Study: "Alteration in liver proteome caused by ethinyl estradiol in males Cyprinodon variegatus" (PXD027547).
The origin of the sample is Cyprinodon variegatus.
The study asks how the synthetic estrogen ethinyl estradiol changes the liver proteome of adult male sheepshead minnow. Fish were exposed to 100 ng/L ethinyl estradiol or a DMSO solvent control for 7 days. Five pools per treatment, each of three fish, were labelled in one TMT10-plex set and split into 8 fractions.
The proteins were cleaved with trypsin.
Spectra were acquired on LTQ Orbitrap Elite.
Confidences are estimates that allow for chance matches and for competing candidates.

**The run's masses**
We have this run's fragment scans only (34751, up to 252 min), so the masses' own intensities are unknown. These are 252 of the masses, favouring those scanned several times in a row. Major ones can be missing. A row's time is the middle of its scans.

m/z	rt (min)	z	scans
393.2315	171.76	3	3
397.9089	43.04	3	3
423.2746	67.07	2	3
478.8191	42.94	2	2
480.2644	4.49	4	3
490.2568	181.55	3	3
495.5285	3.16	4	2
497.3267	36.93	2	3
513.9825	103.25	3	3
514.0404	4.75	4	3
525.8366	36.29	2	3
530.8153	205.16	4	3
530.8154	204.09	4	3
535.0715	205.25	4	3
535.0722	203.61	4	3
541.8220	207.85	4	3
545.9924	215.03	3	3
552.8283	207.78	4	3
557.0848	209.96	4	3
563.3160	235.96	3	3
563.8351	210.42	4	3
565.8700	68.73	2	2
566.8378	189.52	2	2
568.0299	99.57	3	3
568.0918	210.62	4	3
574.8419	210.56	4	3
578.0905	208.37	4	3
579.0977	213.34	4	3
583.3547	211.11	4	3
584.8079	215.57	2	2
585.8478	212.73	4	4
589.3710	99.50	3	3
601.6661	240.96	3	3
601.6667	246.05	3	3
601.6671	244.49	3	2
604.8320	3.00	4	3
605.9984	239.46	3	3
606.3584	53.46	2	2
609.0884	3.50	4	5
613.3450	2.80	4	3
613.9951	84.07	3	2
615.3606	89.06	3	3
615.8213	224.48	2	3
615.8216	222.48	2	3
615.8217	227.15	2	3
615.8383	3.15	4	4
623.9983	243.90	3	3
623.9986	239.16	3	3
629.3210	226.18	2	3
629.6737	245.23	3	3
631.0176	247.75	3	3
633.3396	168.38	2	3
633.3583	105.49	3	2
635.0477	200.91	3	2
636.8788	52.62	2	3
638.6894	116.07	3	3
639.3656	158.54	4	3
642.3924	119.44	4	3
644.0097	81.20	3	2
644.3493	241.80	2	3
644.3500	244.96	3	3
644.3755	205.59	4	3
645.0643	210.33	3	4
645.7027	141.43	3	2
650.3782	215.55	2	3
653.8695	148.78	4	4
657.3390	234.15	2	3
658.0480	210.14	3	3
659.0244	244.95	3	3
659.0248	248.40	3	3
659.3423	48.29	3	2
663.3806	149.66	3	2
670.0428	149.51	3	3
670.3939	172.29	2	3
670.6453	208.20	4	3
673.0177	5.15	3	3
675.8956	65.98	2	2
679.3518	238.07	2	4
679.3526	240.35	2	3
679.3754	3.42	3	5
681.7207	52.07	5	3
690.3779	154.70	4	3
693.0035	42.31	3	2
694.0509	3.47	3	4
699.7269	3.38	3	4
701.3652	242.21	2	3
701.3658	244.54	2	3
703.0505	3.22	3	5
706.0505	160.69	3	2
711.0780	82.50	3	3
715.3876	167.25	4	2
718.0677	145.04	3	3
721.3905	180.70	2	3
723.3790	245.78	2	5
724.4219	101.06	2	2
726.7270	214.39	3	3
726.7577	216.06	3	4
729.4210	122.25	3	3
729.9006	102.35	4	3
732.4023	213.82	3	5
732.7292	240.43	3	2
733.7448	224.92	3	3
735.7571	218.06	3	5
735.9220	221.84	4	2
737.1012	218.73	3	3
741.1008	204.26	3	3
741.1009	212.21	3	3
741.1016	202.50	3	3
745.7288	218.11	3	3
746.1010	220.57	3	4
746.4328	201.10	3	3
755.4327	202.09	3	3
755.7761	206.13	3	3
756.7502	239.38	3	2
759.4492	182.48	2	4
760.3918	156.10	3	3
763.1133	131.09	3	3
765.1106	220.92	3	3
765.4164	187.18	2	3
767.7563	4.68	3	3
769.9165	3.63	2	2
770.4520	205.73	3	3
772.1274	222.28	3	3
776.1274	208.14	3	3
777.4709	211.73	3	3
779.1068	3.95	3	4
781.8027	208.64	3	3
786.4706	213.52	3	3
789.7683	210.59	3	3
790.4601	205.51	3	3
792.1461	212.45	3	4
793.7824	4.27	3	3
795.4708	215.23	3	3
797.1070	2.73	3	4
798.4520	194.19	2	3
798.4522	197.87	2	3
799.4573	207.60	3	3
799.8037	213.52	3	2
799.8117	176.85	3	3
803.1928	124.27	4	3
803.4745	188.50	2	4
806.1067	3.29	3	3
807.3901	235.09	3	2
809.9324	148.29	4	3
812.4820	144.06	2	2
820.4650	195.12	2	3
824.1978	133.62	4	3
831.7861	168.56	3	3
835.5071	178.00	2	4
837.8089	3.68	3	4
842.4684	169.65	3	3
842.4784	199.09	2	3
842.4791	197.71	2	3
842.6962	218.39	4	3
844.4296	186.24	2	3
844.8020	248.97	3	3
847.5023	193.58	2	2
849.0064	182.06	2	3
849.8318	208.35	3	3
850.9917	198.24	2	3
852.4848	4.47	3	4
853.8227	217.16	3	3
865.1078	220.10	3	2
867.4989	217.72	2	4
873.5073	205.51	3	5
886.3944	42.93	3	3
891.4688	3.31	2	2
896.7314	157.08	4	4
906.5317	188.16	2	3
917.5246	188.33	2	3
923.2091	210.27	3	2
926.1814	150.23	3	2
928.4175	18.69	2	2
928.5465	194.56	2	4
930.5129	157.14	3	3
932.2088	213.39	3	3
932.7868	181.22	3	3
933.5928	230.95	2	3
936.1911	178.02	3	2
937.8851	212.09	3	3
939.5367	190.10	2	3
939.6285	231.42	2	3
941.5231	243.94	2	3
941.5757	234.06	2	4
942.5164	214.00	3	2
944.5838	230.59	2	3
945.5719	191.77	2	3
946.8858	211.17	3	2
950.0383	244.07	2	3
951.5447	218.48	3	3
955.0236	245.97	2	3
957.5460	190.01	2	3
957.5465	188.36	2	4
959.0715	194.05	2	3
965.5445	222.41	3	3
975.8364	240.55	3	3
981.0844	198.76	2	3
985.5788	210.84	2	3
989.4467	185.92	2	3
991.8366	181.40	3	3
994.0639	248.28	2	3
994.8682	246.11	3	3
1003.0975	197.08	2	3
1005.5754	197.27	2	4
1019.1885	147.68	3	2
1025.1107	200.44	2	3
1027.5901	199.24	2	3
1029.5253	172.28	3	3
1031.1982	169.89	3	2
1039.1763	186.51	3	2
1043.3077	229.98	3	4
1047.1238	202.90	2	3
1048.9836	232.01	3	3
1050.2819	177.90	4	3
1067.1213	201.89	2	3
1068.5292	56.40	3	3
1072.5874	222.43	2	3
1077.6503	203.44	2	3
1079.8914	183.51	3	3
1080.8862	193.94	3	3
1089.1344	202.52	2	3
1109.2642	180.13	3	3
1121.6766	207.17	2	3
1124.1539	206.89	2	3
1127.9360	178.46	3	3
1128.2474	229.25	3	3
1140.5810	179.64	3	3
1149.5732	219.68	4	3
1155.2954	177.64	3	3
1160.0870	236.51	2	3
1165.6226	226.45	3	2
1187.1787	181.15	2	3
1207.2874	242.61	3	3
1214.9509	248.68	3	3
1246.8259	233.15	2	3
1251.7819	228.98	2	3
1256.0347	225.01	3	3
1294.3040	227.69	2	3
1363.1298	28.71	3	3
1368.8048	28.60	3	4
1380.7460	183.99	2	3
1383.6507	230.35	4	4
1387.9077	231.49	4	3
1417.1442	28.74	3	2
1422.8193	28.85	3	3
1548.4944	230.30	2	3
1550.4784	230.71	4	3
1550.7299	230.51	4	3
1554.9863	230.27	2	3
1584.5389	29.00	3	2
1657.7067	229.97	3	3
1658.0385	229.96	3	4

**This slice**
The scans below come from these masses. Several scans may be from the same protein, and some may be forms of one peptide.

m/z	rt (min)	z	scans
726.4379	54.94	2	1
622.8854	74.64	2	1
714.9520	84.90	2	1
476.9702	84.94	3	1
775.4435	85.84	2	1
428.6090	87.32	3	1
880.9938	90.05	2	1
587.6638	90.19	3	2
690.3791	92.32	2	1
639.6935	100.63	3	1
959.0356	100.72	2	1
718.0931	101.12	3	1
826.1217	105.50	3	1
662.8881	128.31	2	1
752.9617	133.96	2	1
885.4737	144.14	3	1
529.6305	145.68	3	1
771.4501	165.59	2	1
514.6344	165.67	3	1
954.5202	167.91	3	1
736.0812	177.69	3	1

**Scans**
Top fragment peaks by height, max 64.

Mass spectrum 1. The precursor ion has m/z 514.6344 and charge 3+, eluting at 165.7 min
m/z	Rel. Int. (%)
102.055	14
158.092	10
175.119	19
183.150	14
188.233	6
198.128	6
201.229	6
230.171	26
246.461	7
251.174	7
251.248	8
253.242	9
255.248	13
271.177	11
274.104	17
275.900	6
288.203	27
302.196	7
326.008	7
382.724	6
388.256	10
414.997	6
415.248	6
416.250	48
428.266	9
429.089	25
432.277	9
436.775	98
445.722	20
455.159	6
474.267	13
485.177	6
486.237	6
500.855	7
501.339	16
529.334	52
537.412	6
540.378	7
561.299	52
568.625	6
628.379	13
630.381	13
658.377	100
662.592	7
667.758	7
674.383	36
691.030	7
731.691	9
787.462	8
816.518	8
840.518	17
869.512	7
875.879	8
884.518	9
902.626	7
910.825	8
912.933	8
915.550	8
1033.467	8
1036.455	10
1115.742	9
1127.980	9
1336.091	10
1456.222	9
Candidate peptides:
- (+229.16)-WLEPLLSGEIR [confident, 99%]
Protein: Acyl-CoA dehydrogenase family member 11 (A0A3Q2DNG6)
Annotated peaks:
175.119 y1
288.203 y2
474.267 y4
561.299 y5
674.383 y6
787.462 y7
884.518 y8
416.250 b1
529.334 b2
658.377 b3
158.092 y1-NH3
271.177 y2-NH3
388.256 a1
501.339 a2
630.381 a3
274.104 int SGE
102.055 immonium E
230.171 cleaved tag

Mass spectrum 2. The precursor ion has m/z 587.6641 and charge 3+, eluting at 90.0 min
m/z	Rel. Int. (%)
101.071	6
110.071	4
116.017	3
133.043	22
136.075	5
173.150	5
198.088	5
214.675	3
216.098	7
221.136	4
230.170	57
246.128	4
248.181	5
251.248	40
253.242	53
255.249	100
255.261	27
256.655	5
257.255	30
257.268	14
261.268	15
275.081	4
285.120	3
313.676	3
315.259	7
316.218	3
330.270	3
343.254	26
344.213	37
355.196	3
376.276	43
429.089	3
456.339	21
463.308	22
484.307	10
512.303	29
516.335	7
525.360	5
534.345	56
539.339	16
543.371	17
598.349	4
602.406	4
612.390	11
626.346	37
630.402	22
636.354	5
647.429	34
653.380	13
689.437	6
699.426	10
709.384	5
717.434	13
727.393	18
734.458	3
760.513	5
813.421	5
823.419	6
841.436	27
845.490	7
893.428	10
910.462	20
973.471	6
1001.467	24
Candidate peptides:
- (+229.16)-NPANTNC(+57.02)LIASK(+229.16) [confident, 99%]
Protein: Malate dehydrogenase (A0A3Q2D570)
Annotated peaks:
376.276 y1
463.308 y2
534.345 y3
647.429 y4
760.513 y5
709.384 y11 2+
344.213 b1
512.303 b3
626.346 b4
727.393 b5
841.436 b6
1001.467 b7
516.335 y3-H2O
630.402 y4-NH3
823.419 b6-H2O
316.218 a1
484.307 a3
598.349 a4
973.471 a7
133.043 immonium C(cam)
230.170 cleaved tag

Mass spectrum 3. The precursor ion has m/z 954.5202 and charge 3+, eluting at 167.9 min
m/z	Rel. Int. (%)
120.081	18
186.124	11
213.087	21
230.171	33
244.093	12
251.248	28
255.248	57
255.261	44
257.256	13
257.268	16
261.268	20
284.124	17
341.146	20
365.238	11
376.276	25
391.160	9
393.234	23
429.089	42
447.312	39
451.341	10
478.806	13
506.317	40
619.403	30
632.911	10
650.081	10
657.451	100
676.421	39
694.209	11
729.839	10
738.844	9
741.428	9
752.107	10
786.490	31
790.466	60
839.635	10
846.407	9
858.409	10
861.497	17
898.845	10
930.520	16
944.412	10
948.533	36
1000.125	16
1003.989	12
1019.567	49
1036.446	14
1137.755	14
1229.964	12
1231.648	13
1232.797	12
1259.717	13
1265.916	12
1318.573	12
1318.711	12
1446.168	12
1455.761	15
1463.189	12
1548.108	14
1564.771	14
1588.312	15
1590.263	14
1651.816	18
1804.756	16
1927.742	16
Candidate peptides:
- (+229.16)-YLLGNASAPDAGLFDQNVEPLAK(+229.16) [confident, 99%]
Protein: Acyl-CoA dehydrogenase family member 11 (A0A3Q2DNG6)
Annotated peaks:
376.276 y1
447.312 y2
657.451 y4
786.490 y5
393.234 b1
506.317 b2
619.403 b3
676.421 b4
790.466 b5
861.497 b6
948.533 b7
1019.567 b8
1231.648 b10
930.520 b7-H2O
1455.761 b13-NH3
365.238 a1
213.087 int PD
244.093 int DQ
284.124 int APD
341.146 int PDAG
391.160 int FDQ
120.081 immonium F
230.171 cleaved tag

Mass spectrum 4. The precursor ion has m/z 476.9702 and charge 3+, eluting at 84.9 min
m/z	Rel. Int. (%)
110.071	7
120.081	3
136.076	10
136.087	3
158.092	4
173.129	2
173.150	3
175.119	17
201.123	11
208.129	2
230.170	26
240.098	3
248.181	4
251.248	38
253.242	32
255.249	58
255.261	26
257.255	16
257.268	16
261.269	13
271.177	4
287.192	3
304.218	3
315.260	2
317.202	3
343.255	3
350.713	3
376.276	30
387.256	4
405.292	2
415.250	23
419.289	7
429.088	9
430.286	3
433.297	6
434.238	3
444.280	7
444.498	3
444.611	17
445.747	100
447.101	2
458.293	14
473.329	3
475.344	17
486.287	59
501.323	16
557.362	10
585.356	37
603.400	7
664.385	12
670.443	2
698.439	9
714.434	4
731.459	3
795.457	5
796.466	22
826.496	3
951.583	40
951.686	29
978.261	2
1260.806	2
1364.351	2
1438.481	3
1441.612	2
Candidate peptides:
- (+229.16)-GQAVLQQVK(+229.16) [confident, 99%]
Protein: Acyl-CoA dehydrogenase family member 11 (A0A3Q2DNG6)
Annotated peaks:
376.276 y1
475.344 y2
603.400 y3
731.459 y4
287.192 b1
415.250 b2
486.287 b3
585.356 b4
698.439 b5
826.496 b6
714.434 y4-NH3
387.256 a2
458.293 a3
557.362 a4
670.443 a5
230.170 cleaved tag

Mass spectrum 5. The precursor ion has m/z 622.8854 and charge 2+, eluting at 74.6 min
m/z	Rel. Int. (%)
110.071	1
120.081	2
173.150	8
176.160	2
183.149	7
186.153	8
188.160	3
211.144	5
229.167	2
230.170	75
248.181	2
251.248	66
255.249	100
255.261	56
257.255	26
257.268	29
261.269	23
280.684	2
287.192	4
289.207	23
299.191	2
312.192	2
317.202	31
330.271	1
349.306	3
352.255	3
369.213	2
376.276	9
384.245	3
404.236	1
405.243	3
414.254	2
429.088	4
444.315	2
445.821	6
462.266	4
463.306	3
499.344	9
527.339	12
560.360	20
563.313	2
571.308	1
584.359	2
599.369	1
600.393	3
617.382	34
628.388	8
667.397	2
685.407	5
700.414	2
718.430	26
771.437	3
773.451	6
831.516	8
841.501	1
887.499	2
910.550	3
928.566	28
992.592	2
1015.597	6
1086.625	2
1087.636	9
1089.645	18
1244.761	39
Candidate peptides:
- (+229.16)-SPLTGPSK(+229.16) [confident, 99%]
Protein: Acyl-CoA dehydrogenase family member 11 (A0A3Q2DNG6)
Annotated peaks:
376.276 y1
463.306 y2
560.360 y3
617.382 y4
718.430 y5
831.516 y6
928.566 y7
317.202 b1
414.254 b2
527.339 b3
628.388 b4
685.407 b5
599.369 y4-H2O
700.414 y5-H2O
910.550 y7-H2O
667.397 b5-H2O
289.207 a1
499.344 a3
600.393 a4
1244.761 p
312.192 int PLT
369.213 int PLTG
230.170 cleaved tag

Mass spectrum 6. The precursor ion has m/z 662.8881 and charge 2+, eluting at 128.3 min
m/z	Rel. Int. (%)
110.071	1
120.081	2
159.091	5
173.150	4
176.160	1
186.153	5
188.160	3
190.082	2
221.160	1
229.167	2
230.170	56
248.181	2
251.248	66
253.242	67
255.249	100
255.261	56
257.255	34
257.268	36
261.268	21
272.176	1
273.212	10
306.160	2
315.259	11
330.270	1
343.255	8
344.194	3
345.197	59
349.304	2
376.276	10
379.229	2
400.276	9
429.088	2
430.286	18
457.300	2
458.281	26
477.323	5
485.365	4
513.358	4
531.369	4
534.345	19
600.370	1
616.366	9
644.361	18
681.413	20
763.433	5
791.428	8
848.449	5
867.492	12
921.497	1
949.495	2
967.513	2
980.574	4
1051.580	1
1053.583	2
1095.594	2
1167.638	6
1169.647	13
Candidate peptides:
- (+229.16)-DIWFGTK(+229.16) [confident, 99%]
Protein: Malate dehydrogenase (A0A3Q2D570)
Annotated peaks:
376.276 y1
477.323 y2
534.345 y3
681.413 y4
867.492 y5
980.574 y6
345.197 b1
458.281 b2
644.361 b3
791.428 b4
848.449 b5
949.495 b6
430.286 a2
616.366 a3
763.433 a4
921.497 a6
120.081 immonium F
159.091 immonium W
230.170 cleaved tag

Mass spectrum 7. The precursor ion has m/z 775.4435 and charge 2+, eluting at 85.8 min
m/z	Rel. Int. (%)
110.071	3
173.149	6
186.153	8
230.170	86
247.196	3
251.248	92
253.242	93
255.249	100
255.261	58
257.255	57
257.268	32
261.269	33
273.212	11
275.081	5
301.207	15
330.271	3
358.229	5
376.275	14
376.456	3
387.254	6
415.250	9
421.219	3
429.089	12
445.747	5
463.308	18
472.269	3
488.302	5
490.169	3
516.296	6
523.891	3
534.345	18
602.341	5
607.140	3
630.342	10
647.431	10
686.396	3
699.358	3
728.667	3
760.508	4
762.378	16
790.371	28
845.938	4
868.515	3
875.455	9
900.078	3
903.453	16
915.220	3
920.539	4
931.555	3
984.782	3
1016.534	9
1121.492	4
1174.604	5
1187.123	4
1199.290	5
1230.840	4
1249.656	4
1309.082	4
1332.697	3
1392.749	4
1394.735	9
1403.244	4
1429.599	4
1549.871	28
Against scan 2, this peptide measures about 211.10 Da lighter. The peaks in common include scan 2's y1, y2, y3, y4 and y5. Moved by the same mass: that scan's b3 to 301.207 (b1 here), b4 to 415.250 (b2 here), b5 to 516.296 (b3 here), b6 to 630.342 (b4 here), b7 to 790.371 (b5 here).
Candidate peptides:
- (+229.16)-ANTNC(+57.02)LIASK(+229.16) [confident, 99%]
Protein: Malate dehydrogenase (A0A3Q2D570)
Annotated peaks:
376.275 y1
463.308 y2
534.345 y3
647.431 y4
760.508 y5
920.539 y6
1249.656 y9
301.207 b1
415.250 b2
516.296 b3
630.342 b4
790.371 b5
903.453 b6
1016.534 b7
1174.604 b9
273.212 a1
387.254 a2
488.302 a3
602.341 a4
762.378 a5
875.455 a6
1549.871 p
490.169 int NTNC(+57.02)
230.170 cleaved tag

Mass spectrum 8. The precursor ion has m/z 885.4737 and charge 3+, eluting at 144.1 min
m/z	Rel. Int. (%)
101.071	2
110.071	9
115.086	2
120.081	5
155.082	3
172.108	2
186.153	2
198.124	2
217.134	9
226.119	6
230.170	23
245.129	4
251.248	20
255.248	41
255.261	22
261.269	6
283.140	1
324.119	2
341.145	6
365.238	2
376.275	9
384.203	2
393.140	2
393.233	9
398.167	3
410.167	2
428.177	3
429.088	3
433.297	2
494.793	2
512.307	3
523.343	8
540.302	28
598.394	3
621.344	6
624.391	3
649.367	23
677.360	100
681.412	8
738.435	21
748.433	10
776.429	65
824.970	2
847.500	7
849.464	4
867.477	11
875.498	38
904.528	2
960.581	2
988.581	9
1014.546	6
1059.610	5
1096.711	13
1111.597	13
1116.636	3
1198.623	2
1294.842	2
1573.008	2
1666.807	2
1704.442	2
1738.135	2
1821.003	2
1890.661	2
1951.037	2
Candidate peptides:
- (+229.16)-YFHVVIAGPQDSPFEGGTFK(+229.16) [confident, 99%]
Protein: Ubiquitin-conjugating enzyme E2Nb (A0A3Q2DUA3)
Annotated peaks:
376.275 y1
523.343 y2
624.391 y3
681.412 y4
738.435 y5
867.477 y6
1014.546 y7
1111.597 y8
1198.623 y9
393.233 b1
540.302 b2
677.360 b3
776.429 b4
875.498 b5
988.581 b6
494.793 b6 2+
1059.610 b7
1116.636 b8
849.464 y6-H2O
365.238 a1
512.307 a2
649.367 a3
748.433 a4
847.500 a5
960.581 a6
155.082 int GP
198.124 int PQ-CO
217.134 int PF-CO
226.119 int PQ
245.129 int PF
283.140 int GPQ
341.145 int PQD
384.203 int FHV
398.167 int GPQD
428.177 int PQDS
101.071 immonium Q
110.071 immonium H
120.081 immonium F
230.170 cleaved tag

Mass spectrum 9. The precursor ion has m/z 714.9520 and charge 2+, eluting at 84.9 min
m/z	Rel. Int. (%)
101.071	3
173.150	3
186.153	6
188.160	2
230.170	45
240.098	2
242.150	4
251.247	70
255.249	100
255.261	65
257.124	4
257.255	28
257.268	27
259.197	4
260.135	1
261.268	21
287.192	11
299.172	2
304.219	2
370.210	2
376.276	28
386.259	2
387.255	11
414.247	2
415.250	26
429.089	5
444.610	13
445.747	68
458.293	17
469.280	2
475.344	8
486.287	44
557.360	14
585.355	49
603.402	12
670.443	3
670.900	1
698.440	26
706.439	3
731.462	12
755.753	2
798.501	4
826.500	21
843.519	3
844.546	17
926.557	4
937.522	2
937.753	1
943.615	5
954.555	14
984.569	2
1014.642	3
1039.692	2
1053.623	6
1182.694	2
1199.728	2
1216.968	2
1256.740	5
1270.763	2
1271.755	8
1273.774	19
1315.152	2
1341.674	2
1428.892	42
The same neutral mass as scan 4, at another charge and at about the same time. The peaks in common include scan 4's b3, b4, b5, b6, y1, y2, y3 and y4.
Candidate peptides:
- (+229.16)-GQAVLQQVK(+229.16) [confident, 99%]
Protein: Acyl-CoA dehydrogenase family member 11 (A0A3Q2DNG6)
Annotated peaks:
376.276 y1
475.344 y2
603.402 y3
731.462 y4
844.546 y5
943.615 y6
1014.642 y7
287.192 b1
415.250 b2
486.287 b3
585.355 b4
698.440 b5
826.500 b6
954.555 b7
1053.623 b8
937.522 b7-NH3
259.197 a1
387.255 a2
458.293 a3
557.360 a4
670.443 a5
798.501 a6
926.557 a7
706.439 p-NH3 2+
1428.892 p
299.172 int QAV
370.210 int LQQ
469.280 int VLQQ
101.071 immonium Q
230.170 cleaved tag

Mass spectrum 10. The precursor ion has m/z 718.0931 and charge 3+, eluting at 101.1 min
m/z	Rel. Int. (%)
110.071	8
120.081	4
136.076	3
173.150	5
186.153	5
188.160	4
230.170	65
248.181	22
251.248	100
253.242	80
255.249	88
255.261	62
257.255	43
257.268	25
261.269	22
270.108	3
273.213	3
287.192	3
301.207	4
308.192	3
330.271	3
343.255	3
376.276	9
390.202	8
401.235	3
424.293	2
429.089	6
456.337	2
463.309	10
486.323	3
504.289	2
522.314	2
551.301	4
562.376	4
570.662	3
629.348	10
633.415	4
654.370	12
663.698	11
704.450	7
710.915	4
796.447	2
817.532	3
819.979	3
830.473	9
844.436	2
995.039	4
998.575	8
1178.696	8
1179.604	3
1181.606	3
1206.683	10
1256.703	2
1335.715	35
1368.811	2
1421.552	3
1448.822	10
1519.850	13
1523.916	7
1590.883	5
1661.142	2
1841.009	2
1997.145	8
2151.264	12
Candidate peptides:
- (+229.16)-GNIDK(+229.16)GYEIAAVSK(+229.16) [confident, 99%]
Protein: Acidic mammalian chitinase (A0A3Q2GB41)
Annotated peaks:
376.276 y1
463.309 y2
562.376 y3
633.415 y4
704.450 y5
817.532 y6
1523.916 y10
819.979 y11 2+
287.192 b1
401.235 b2
629.348 b4
522.314 b6 2+
1206.683 b7
1335.715 b8
1448.822 b9
1519.850 b10
1590.883 b11
486.323 a3
1178.696 a7
136.076 immonium Y
230.170 cleaved tag

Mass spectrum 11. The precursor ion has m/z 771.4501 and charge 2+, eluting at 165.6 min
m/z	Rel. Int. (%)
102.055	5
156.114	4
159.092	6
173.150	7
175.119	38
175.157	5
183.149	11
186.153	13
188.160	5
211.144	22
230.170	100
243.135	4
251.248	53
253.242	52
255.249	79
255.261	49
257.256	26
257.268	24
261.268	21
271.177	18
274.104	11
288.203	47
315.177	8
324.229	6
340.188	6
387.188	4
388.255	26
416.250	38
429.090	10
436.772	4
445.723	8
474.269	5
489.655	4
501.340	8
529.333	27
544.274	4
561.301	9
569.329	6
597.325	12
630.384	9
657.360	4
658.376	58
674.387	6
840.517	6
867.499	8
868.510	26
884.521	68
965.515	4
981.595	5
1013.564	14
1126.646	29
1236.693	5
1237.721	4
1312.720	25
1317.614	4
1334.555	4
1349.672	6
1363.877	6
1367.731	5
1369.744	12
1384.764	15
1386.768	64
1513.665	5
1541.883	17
The same neutral mass as scan 1, in a different charge state and at about the same time. Recurring here: scan 1's b2, b3, y1, y2, y4, y5, y6 and y8.
Candidate peptides:
- (+229.16)-WLEPLLSGEIR [confident, 99%]
Protein: Acyl-CoA dehydrogenase family member 11 (A0A3Q2DNG6)
Annotated peaks:
175.119 y1
288.203 y2
474.269 y4
561.301 y5
674.387 y6
884.521 y8
1013.564 y9
1126.646 y10
416.250 b1
529.333 b2
658.376 b3
868.510 b5
981.595 b6
271.177 y2-NH3
544.274 y5-NH3
657.360 y6-NH3
867.499 y8-NH3
1236.693 b9-H2O
388.255 a1
501.340 a2
630.384 a3
840.517 a5
1541.883 p
274.104 int SGE
324.229 int PLL
340.188 int LEP
387.188 int LSGE
597.325 int PLLSGE
102.055 immonium E
159.092 immonium W
230.170 cleaved tag

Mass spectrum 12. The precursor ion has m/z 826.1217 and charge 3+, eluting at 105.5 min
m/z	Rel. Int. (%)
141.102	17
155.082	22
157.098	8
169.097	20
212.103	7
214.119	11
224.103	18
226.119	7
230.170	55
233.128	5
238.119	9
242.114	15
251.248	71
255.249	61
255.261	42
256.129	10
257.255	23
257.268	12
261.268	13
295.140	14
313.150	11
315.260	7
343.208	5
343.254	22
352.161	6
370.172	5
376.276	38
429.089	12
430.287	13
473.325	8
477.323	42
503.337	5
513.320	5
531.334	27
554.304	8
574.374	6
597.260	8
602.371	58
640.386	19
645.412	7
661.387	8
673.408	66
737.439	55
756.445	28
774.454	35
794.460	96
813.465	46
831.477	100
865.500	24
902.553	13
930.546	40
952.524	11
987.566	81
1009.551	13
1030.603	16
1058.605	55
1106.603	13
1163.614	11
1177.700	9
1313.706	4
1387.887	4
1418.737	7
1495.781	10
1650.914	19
Candidate peptides:
- (+229.16)-LSTAATGVGAPASGPGSAGPYTK(+229.16) [confident, 99%]
Protein: Acidic mammalian chitinase (A0A3Q2GB41)
Annotated peaks:
376.276 y1
477.323 y2
640.386 y3
737.439 y4
794.460 y5
865.500 y6
952.524 y7
1009.551 y8
1106.603 y9
1418.737 y13
343.254 b1
430.287 b2
531.334 b3
602.371 b4
673.408 b5
774.454 b6
831.477 b7
930.546 b8
987.566 b9
1058.605 b10
513.320 b3-H2O
756.445 b6-H2O
813.465 b7-H2O
315.260 a1
503.337 a3
574.374 a4
645.412 a5
902.553 a8
1030.603 a10
141.102 int AP-CO
155.082 int GP
157.098 int GV
169.097 int AP
212.103 int GPG
214.119 int GVG
224.103 int SGP-H2O
226.119 int GAP
238.119 int PAS-H2O
242.114 int SGP
256.129 int PAS
313.150 int PASG
370.172 int PGSAG
230.170 cleaved tag

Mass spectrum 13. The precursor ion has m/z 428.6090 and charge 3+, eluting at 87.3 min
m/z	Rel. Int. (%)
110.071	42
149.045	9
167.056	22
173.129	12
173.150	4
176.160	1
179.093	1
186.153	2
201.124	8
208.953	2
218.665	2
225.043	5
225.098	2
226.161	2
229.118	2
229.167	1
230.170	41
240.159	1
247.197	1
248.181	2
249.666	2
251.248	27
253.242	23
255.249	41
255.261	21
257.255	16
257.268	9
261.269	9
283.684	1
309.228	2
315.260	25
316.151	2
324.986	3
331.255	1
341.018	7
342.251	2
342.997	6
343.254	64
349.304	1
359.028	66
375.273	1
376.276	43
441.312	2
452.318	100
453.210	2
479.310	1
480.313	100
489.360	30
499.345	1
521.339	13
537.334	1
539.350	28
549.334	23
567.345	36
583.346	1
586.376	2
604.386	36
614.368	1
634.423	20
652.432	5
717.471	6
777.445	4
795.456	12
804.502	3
Candidate peptides:
- (+229.16)-LHSLDLK(+229.16) [confident, 99%]
Protein: Acyl-CoA dehydrogenase family member 11 (A0A3Q2DNG6)
Annotated peaks:
376.276 y1
489.360 y2
604.386 y3
717.471 y4
804.502 y5
343.254 b1
480.313 b2
567.345 b3
795.456 b5
586.376 y3-H2O
549.334 b3-H2O
777.445 b5-H2O
315.260 a1
452.318 a2
539.350 a3
173.129 int SL-CO
201.124 int SL
225.098 int HS
229.118 int LD
316.151 int SLD
453.210 int HSLD
110.071 immonium H
230.170 cleaved tag

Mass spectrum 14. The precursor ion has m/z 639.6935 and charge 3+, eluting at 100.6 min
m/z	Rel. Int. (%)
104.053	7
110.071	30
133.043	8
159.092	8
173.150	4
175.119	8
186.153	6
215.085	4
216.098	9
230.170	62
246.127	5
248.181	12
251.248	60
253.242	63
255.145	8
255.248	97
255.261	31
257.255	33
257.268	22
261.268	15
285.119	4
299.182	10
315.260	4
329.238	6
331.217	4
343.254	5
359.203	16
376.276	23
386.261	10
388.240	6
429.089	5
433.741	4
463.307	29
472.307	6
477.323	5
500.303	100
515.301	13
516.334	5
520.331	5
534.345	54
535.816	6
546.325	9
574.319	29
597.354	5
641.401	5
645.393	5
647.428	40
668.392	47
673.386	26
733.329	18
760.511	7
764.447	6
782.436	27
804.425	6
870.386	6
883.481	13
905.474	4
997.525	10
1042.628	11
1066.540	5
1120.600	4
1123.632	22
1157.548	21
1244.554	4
Relative to scan 2, this peptide measures about 156.09 Da heavier. The peaks in common include that scan's y1, y2, y3, y4 and y5. Moved by the same mass: scan 2's b1 to 500.303 (b3 here), b3 to 668.392 (b5 here), b4 to 782.436 (b6 here), b5 to 883.481 (b7 here), b6 to 997.525 (b8 here).
Candidate peptides:
- (+229.16)-VGNPANTNC(+57.02)LIASK(+229.16) [confident, 99%]
Protein: Malate dehydrogenase (A0A3Q2D570)
Annotated peaks:
376.276 y1
463.307 y2
534.345 y3
647.428 y4
760.511 y5
329.238 b1
386.261 b2
500.303 b3
597.354 b4
668.392 b5
782.436 b6
883.481 b7
997.525 b8
1157.548 b9
516.334 y3-H2O
472.307 a3
133.043 immonium C(cam)
230.170 cleaved tag

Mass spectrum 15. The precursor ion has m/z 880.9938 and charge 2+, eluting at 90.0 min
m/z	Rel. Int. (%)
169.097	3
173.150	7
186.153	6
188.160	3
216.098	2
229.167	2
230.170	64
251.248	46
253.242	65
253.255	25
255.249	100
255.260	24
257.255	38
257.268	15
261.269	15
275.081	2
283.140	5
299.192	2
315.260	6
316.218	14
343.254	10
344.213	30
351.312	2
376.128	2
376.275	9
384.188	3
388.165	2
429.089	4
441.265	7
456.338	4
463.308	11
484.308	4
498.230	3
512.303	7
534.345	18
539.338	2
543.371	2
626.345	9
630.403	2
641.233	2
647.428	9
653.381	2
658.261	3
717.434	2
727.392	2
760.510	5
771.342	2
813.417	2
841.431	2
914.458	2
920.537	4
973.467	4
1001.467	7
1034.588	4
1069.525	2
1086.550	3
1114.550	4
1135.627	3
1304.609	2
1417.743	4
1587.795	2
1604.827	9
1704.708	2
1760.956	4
Same neutral mass as scan 2, at another charge and at about the same time. Shared peaks include scan 2's b5, b6, b7, y1, y2, y3, y4 and y5.
Candidate peptides:
- (+229.16)-NPANTNC(+57.02)LIASK(+229.16) [confident, 99%]
Protein: Malate dehydrogenase (A0A3Q2D570)
Annotated peaks:
376.275 y1
463.308 y2
534.345 y3
647.428 y4
760.510 y5
920.537 y6
1034.588 y7
1135.627 y8
344.213 b1
441.265 b2
512.303 b3
626.345 b4
727.392 b5
841.431 b6
1001.467 b7
1114.550 b8
630.403 y4-NH3
316.218 a1
484.308 a3
973.467 a7
1086.550 a8
283.140 int PAN
376.128 int TNC(+57.02)
384.188 int PANT
388.165 int NC(+57.02)L
498.230 int PANTN
658.261 int PANTNC(+57.02)
230.170 cleaved tag

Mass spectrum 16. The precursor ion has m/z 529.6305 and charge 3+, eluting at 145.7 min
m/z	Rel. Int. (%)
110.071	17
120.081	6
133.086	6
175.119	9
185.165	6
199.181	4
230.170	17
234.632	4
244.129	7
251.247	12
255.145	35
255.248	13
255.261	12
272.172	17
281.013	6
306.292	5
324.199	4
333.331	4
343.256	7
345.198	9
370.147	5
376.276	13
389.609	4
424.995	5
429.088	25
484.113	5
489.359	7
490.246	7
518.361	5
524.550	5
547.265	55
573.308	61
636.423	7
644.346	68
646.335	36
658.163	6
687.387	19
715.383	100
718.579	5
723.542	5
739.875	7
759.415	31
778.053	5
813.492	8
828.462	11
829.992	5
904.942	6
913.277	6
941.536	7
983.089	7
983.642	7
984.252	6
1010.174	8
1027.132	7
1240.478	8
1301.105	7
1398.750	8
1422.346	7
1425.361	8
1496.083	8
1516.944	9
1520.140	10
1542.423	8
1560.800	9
Candidate peptides:
- (+229.16)-DIDAAILVGSMPR [confident, 99%]
Protein: Malate dehydrogenase (A0A3Q2D570)
Annotated peaks:
175.119 y1
272.172 y2
490.246 y4
547.265 y5
646.335 y6
759.415 y7
345.198 b1
573.308 b3
644.346 b4
715.383 b5
828.462 b6
255.145 y2-NH3
687.387 a5
244.129 int VGS
230.170 cleaved tag

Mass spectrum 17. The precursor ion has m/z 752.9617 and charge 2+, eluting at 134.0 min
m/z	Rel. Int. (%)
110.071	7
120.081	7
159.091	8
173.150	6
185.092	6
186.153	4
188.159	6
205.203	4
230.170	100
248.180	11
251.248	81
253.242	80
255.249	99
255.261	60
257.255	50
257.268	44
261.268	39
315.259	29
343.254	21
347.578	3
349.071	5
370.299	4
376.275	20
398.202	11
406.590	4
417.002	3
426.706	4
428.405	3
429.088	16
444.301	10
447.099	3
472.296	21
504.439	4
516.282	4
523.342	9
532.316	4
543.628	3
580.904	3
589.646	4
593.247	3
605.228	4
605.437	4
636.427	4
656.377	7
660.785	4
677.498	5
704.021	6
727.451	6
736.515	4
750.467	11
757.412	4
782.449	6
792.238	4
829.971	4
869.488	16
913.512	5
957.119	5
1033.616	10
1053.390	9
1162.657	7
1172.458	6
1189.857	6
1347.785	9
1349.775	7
Candidate peptides:
- (+229.16)-IEPSVNLFK(+229.16) [probable, 95%]
Protein: Lectin, mannose-binding 2 (A0A3Q2GC96)
Annotated peaks:
376.275 y1
523.342 y2
636.427 y3
750.467 y4
1033.616 y7
1162.657 y8
343.254 b1
472.296 b2
656.377 b4
869.488 b6
315.259 a1
444.301 a2
120.081 immonium F
230.170 cleaved tag

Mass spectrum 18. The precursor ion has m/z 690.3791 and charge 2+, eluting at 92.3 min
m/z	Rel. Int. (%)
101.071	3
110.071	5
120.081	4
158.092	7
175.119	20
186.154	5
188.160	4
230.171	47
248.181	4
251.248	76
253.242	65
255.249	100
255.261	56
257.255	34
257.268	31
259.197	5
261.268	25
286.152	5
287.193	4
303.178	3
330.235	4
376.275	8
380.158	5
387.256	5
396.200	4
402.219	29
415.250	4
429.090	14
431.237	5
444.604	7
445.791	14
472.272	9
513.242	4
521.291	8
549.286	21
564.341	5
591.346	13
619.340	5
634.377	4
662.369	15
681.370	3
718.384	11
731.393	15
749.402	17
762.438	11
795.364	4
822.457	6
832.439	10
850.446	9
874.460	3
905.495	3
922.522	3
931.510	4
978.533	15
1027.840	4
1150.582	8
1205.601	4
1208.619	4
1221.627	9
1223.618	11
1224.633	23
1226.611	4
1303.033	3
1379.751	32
Candidate peptides:
- (+229.16)-GDFISTVQQR [confident, 99%]
Protein: Malate dehydrogenase (A0A3Q2D570)
Annotated peaks:
175.119 y1
303.178 y2
431.237 y3
718.384 y6
978.533 y8
287.193 b1
402.219 b2
549.286 b3
662.369 b4
749.402 b5
850.446 b6
158.092 y1-NH3
286.152 y2-NH3
731.393 b5-H2O
832.439 b6-H2O
931.510 b7-H2O
259.197 a1
521.291 a3
634.377 a4
822.457 a6
681.370 p-H2O 2+
1379.751 p
101.071 immonium Q
120.081 immonium F
230.171 cleaved tag

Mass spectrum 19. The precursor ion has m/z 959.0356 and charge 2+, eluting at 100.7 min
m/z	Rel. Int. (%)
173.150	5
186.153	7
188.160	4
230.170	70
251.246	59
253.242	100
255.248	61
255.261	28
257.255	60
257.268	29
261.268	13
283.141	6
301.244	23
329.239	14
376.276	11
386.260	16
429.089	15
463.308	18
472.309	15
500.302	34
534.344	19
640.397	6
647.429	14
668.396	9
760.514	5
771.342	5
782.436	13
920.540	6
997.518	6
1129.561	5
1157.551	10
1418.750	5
Same neutral mass as scan 14, at another charge and at about the same time. Shared peaks include scan 14's b6, b8, b9, y1, y2, y3, y4 and y5.
Candidate peptides:
- (+229.16)-VGNPANTNC(+57.02)LIASK(+229.16) [confident, 99%]
Protein: Malate dehydrogenase (A0A3Q2D570)
Annotated peaks:
376.276 y1
463.308 y2
534.344 y3
647.429 y4
760.514 y5
920.540 y6
329.239 b1
386.260 b2
500.302 b3
668.396 b5
782.436 b6
997.518 b8
1157.551 b9
301.244 a1
472.309 a3
640.397 a5
1129.561 a9
283.141 int NPA
230.170 cleaved tag

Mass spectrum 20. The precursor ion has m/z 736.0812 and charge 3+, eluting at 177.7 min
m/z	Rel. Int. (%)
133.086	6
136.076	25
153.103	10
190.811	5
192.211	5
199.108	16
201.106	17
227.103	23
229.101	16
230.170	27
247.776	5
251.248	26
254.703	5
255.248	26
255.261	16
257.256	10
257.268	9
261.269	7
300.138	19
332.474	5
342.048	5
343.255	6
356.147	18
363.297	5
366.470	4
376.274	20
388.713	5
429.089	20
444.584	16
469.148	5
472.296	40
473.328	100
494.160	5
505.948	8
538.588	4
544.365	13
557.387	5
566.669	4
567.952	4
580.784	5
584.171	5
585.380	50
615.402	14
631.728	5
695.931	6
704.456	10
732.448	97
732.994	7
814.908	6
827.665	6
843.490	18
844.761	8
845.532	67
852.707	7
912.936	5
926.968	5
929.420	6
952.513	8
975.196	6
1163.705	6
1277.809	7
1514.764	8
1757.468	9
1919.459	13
Candidate peptides:
- (+229.16)-LELFLPEEYPMAAPK(+229.16) [confident, 99%]
Protein: Ubiquitin-conjugating enzyme E2Nb (A0A3Q2DUA3)
Annotated peaks:
376.274 y1
473.328 y2
544.365 y3
615.402 y4
843.490 y6
343.255 b1
472.296 b2
585.380 b3
732.448 b4
845.532 b5
557.387 a3
704.456 a4
199.108 int PE-CO
201.106 int PM-CO
227.103 int PE
229.101 int PM
300.138 int PMA
356.147 int PEE
136.076 immonium Y
230.170 cleaved tag

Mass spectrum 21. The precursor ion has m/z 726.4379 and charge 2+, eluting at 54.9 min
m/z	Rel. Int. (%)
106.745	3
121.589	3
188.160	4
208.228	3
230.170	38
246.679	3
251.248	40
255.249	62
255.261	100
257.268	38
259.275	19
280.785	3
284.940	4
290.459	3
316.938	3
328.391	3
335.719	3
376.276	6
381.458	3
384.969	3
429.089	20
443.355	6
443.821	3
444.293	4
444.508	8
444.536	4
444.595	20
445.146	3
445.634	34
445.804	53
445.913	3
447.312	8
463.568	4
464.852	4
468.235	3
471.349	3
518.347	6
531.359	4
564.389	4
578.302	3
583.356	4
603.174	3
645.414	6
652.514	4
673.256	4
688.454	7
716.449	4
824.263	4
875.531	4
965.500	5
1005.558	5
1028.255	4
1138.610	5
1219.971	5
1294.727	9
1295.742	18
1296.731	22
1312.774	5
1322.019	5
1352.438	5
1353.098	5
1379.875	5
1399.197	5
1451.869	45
Candidate peptides:
- (+229.16)-KLSSAMSAAK(+229.16) [possible, 40%]
- K(+229.16)LSSAMSAAK(+229.16) [unlikely, 35%]
The fragments leave the site open.
Protein: Malate dehydrogenase (A0A3Q2D570), if the peptide is right
Annotated peaks, taking the likeliest candidate:
376.276 y1
447.312 y2
518.347 y3
471.349 b2
645.414 b4
716.449 b5
1005.558 b8
443.355 a2
688.454 a5
1451.869 p
230.170 cleaved tag

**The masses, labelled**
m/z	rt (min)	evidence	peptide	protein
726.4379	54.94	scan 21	(+229.16)-KLSSAMSAAK(+229.16) (only a guess)	Malate dehydrogenase (A0A3Q2D570), if the peptide is right
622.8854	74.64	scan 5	(+229.16)-SPLTGPSK(+229.16)	Acyl-CoA dehydrogenase family member 11 (A0A3Q2DNG6)
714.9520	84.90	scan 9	(+229.16)-GQAVLQQVK(+229.16)	Acyl-CoA dehydrogenase family member 11 (A0A3Q2DNG6)
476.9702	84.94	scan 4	(+229.16)-GQAVLQQVK(+229.16)	Acyl-CoA dehydrogenase family member 11 (A0A3Q2DNG6)
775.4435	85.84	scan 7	(+229.16)-ANTNC(+57.02)LIASK(+229.16)	Malate dehydrogenase (A0A3Q2D570)
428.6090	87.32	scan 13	(+229.16)-LHSLDLK(+229.16)	Acyl-CoA dehydrogenase family member 11 (A0A3Q2DNG6)
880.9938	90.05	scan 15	(+229.16)-NPANTNC(+57.02)LIASK(+229.16)	Malate dehydrogenase (A0A3Q2D570)
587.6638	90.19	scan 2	(+229.16)-NPANTNC(+57.02)LIASK(+229.16)	Malate dehydrogenase (A0A3Q2D570)
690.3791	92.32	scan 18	(+229.16)-GDFISTVQQR	Malate dehydrogenase (A0A3Q2D570)
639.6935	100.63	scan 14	(+229.16)-VGNPANTNC(+57.02)LIASK(+229.16)	Malate dehydrogenase (A0A3Q2D570)
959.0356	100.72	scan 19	(+229.16)-VGNPANTNC(+57.02)LIASK(+229.16)	Malate dehydrogenase (A0A3Q2D570)
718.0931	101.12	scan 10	(+229.16)-GNIDK(+229.16)GYEIAAVSK(+229.16)	Acidic mammalian chitinase (A0A3Q2GB41)
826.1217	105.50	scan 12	(+229.16)-LSTAATGVGAPASGPGSAGPYTK(+229.16)	Acidic mammalian chitinase (A0A3Q2GB41)
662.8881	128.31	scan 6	(+229.16)-DIWFGTK(+229.16)	Malate dehydrogenase (A0A3Q2D570)
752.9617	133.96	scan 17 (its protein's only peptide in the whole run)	(+229.16)-IEPSVNLFK(+229.16)	Lectin, mannose-binding 2 (A0A3Q2GC96) (rests on one peptide)
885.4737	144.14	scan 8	(+229.16)-YFHVVIAGPQDSPFEGGTFK(+229.16)	Ubiquitin-conjugating enzyme E2Nb (A0A3Q2DUA3)
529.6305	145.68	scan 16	(+229.16)-DIDAAILVGSMPR	Malate dehydrogenase (A0A3Q2D570)
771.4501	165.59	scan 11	(+229.16)-WLEPLLSGEIR	Acyl-CoA dehydrogenase family member 11 (A0A3Q2DNG6)
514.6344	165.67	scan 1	(+229.16)-WLEPLLSGEIR	Acyl-CoA dehydrogenase family member 11 (A0A3Q2DNG6)
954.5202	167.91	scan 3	(+229.16)-YLLGNASAPDAGLFDQNVEPLAK(+229.16)	Acyl-CoA dehydrogenase family member 11 (A0A3Q2DNG6)
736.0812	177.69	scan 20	(+229.16)-LELFLPEEYPMAAPK(+229.16)	Ubiquitin-conjugating enzyme E2Nb (A0A3Q2DUA3)

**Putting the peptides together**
- Scans 1, 3, 4, 5, 9, 11 and 13: 5 peptides of Acyl-CoA dehydrogenase family member 11 (A0A3Q2DNG6). These scans cover residues 151-157, 324-346, 354-361, 371-379 and 483-493 of its 773 residues.
- Scans 2, 6, 7, 14, 15, 16, 18 and 19: 6 peptides of Malate dehydrogenase (A0A3Q2D570). These scans cover residues 97-109, 146-159, 238-247 and 273-279 of its 350 residues. Scan 21 may belong here too.
- Scans 8 and 20: 2 peptides of Ubiquitin-conjugating enzyme E2Nb (A0A3Q2DUA3). These scans cover residues 34-68 of its 154 residues.
- Scans 10 and 12: 2 peptides of Acidic mammalian chitinase (A0A3Q2GB41). These scans cover residues 190-203 and 274-296 of its 475 residues.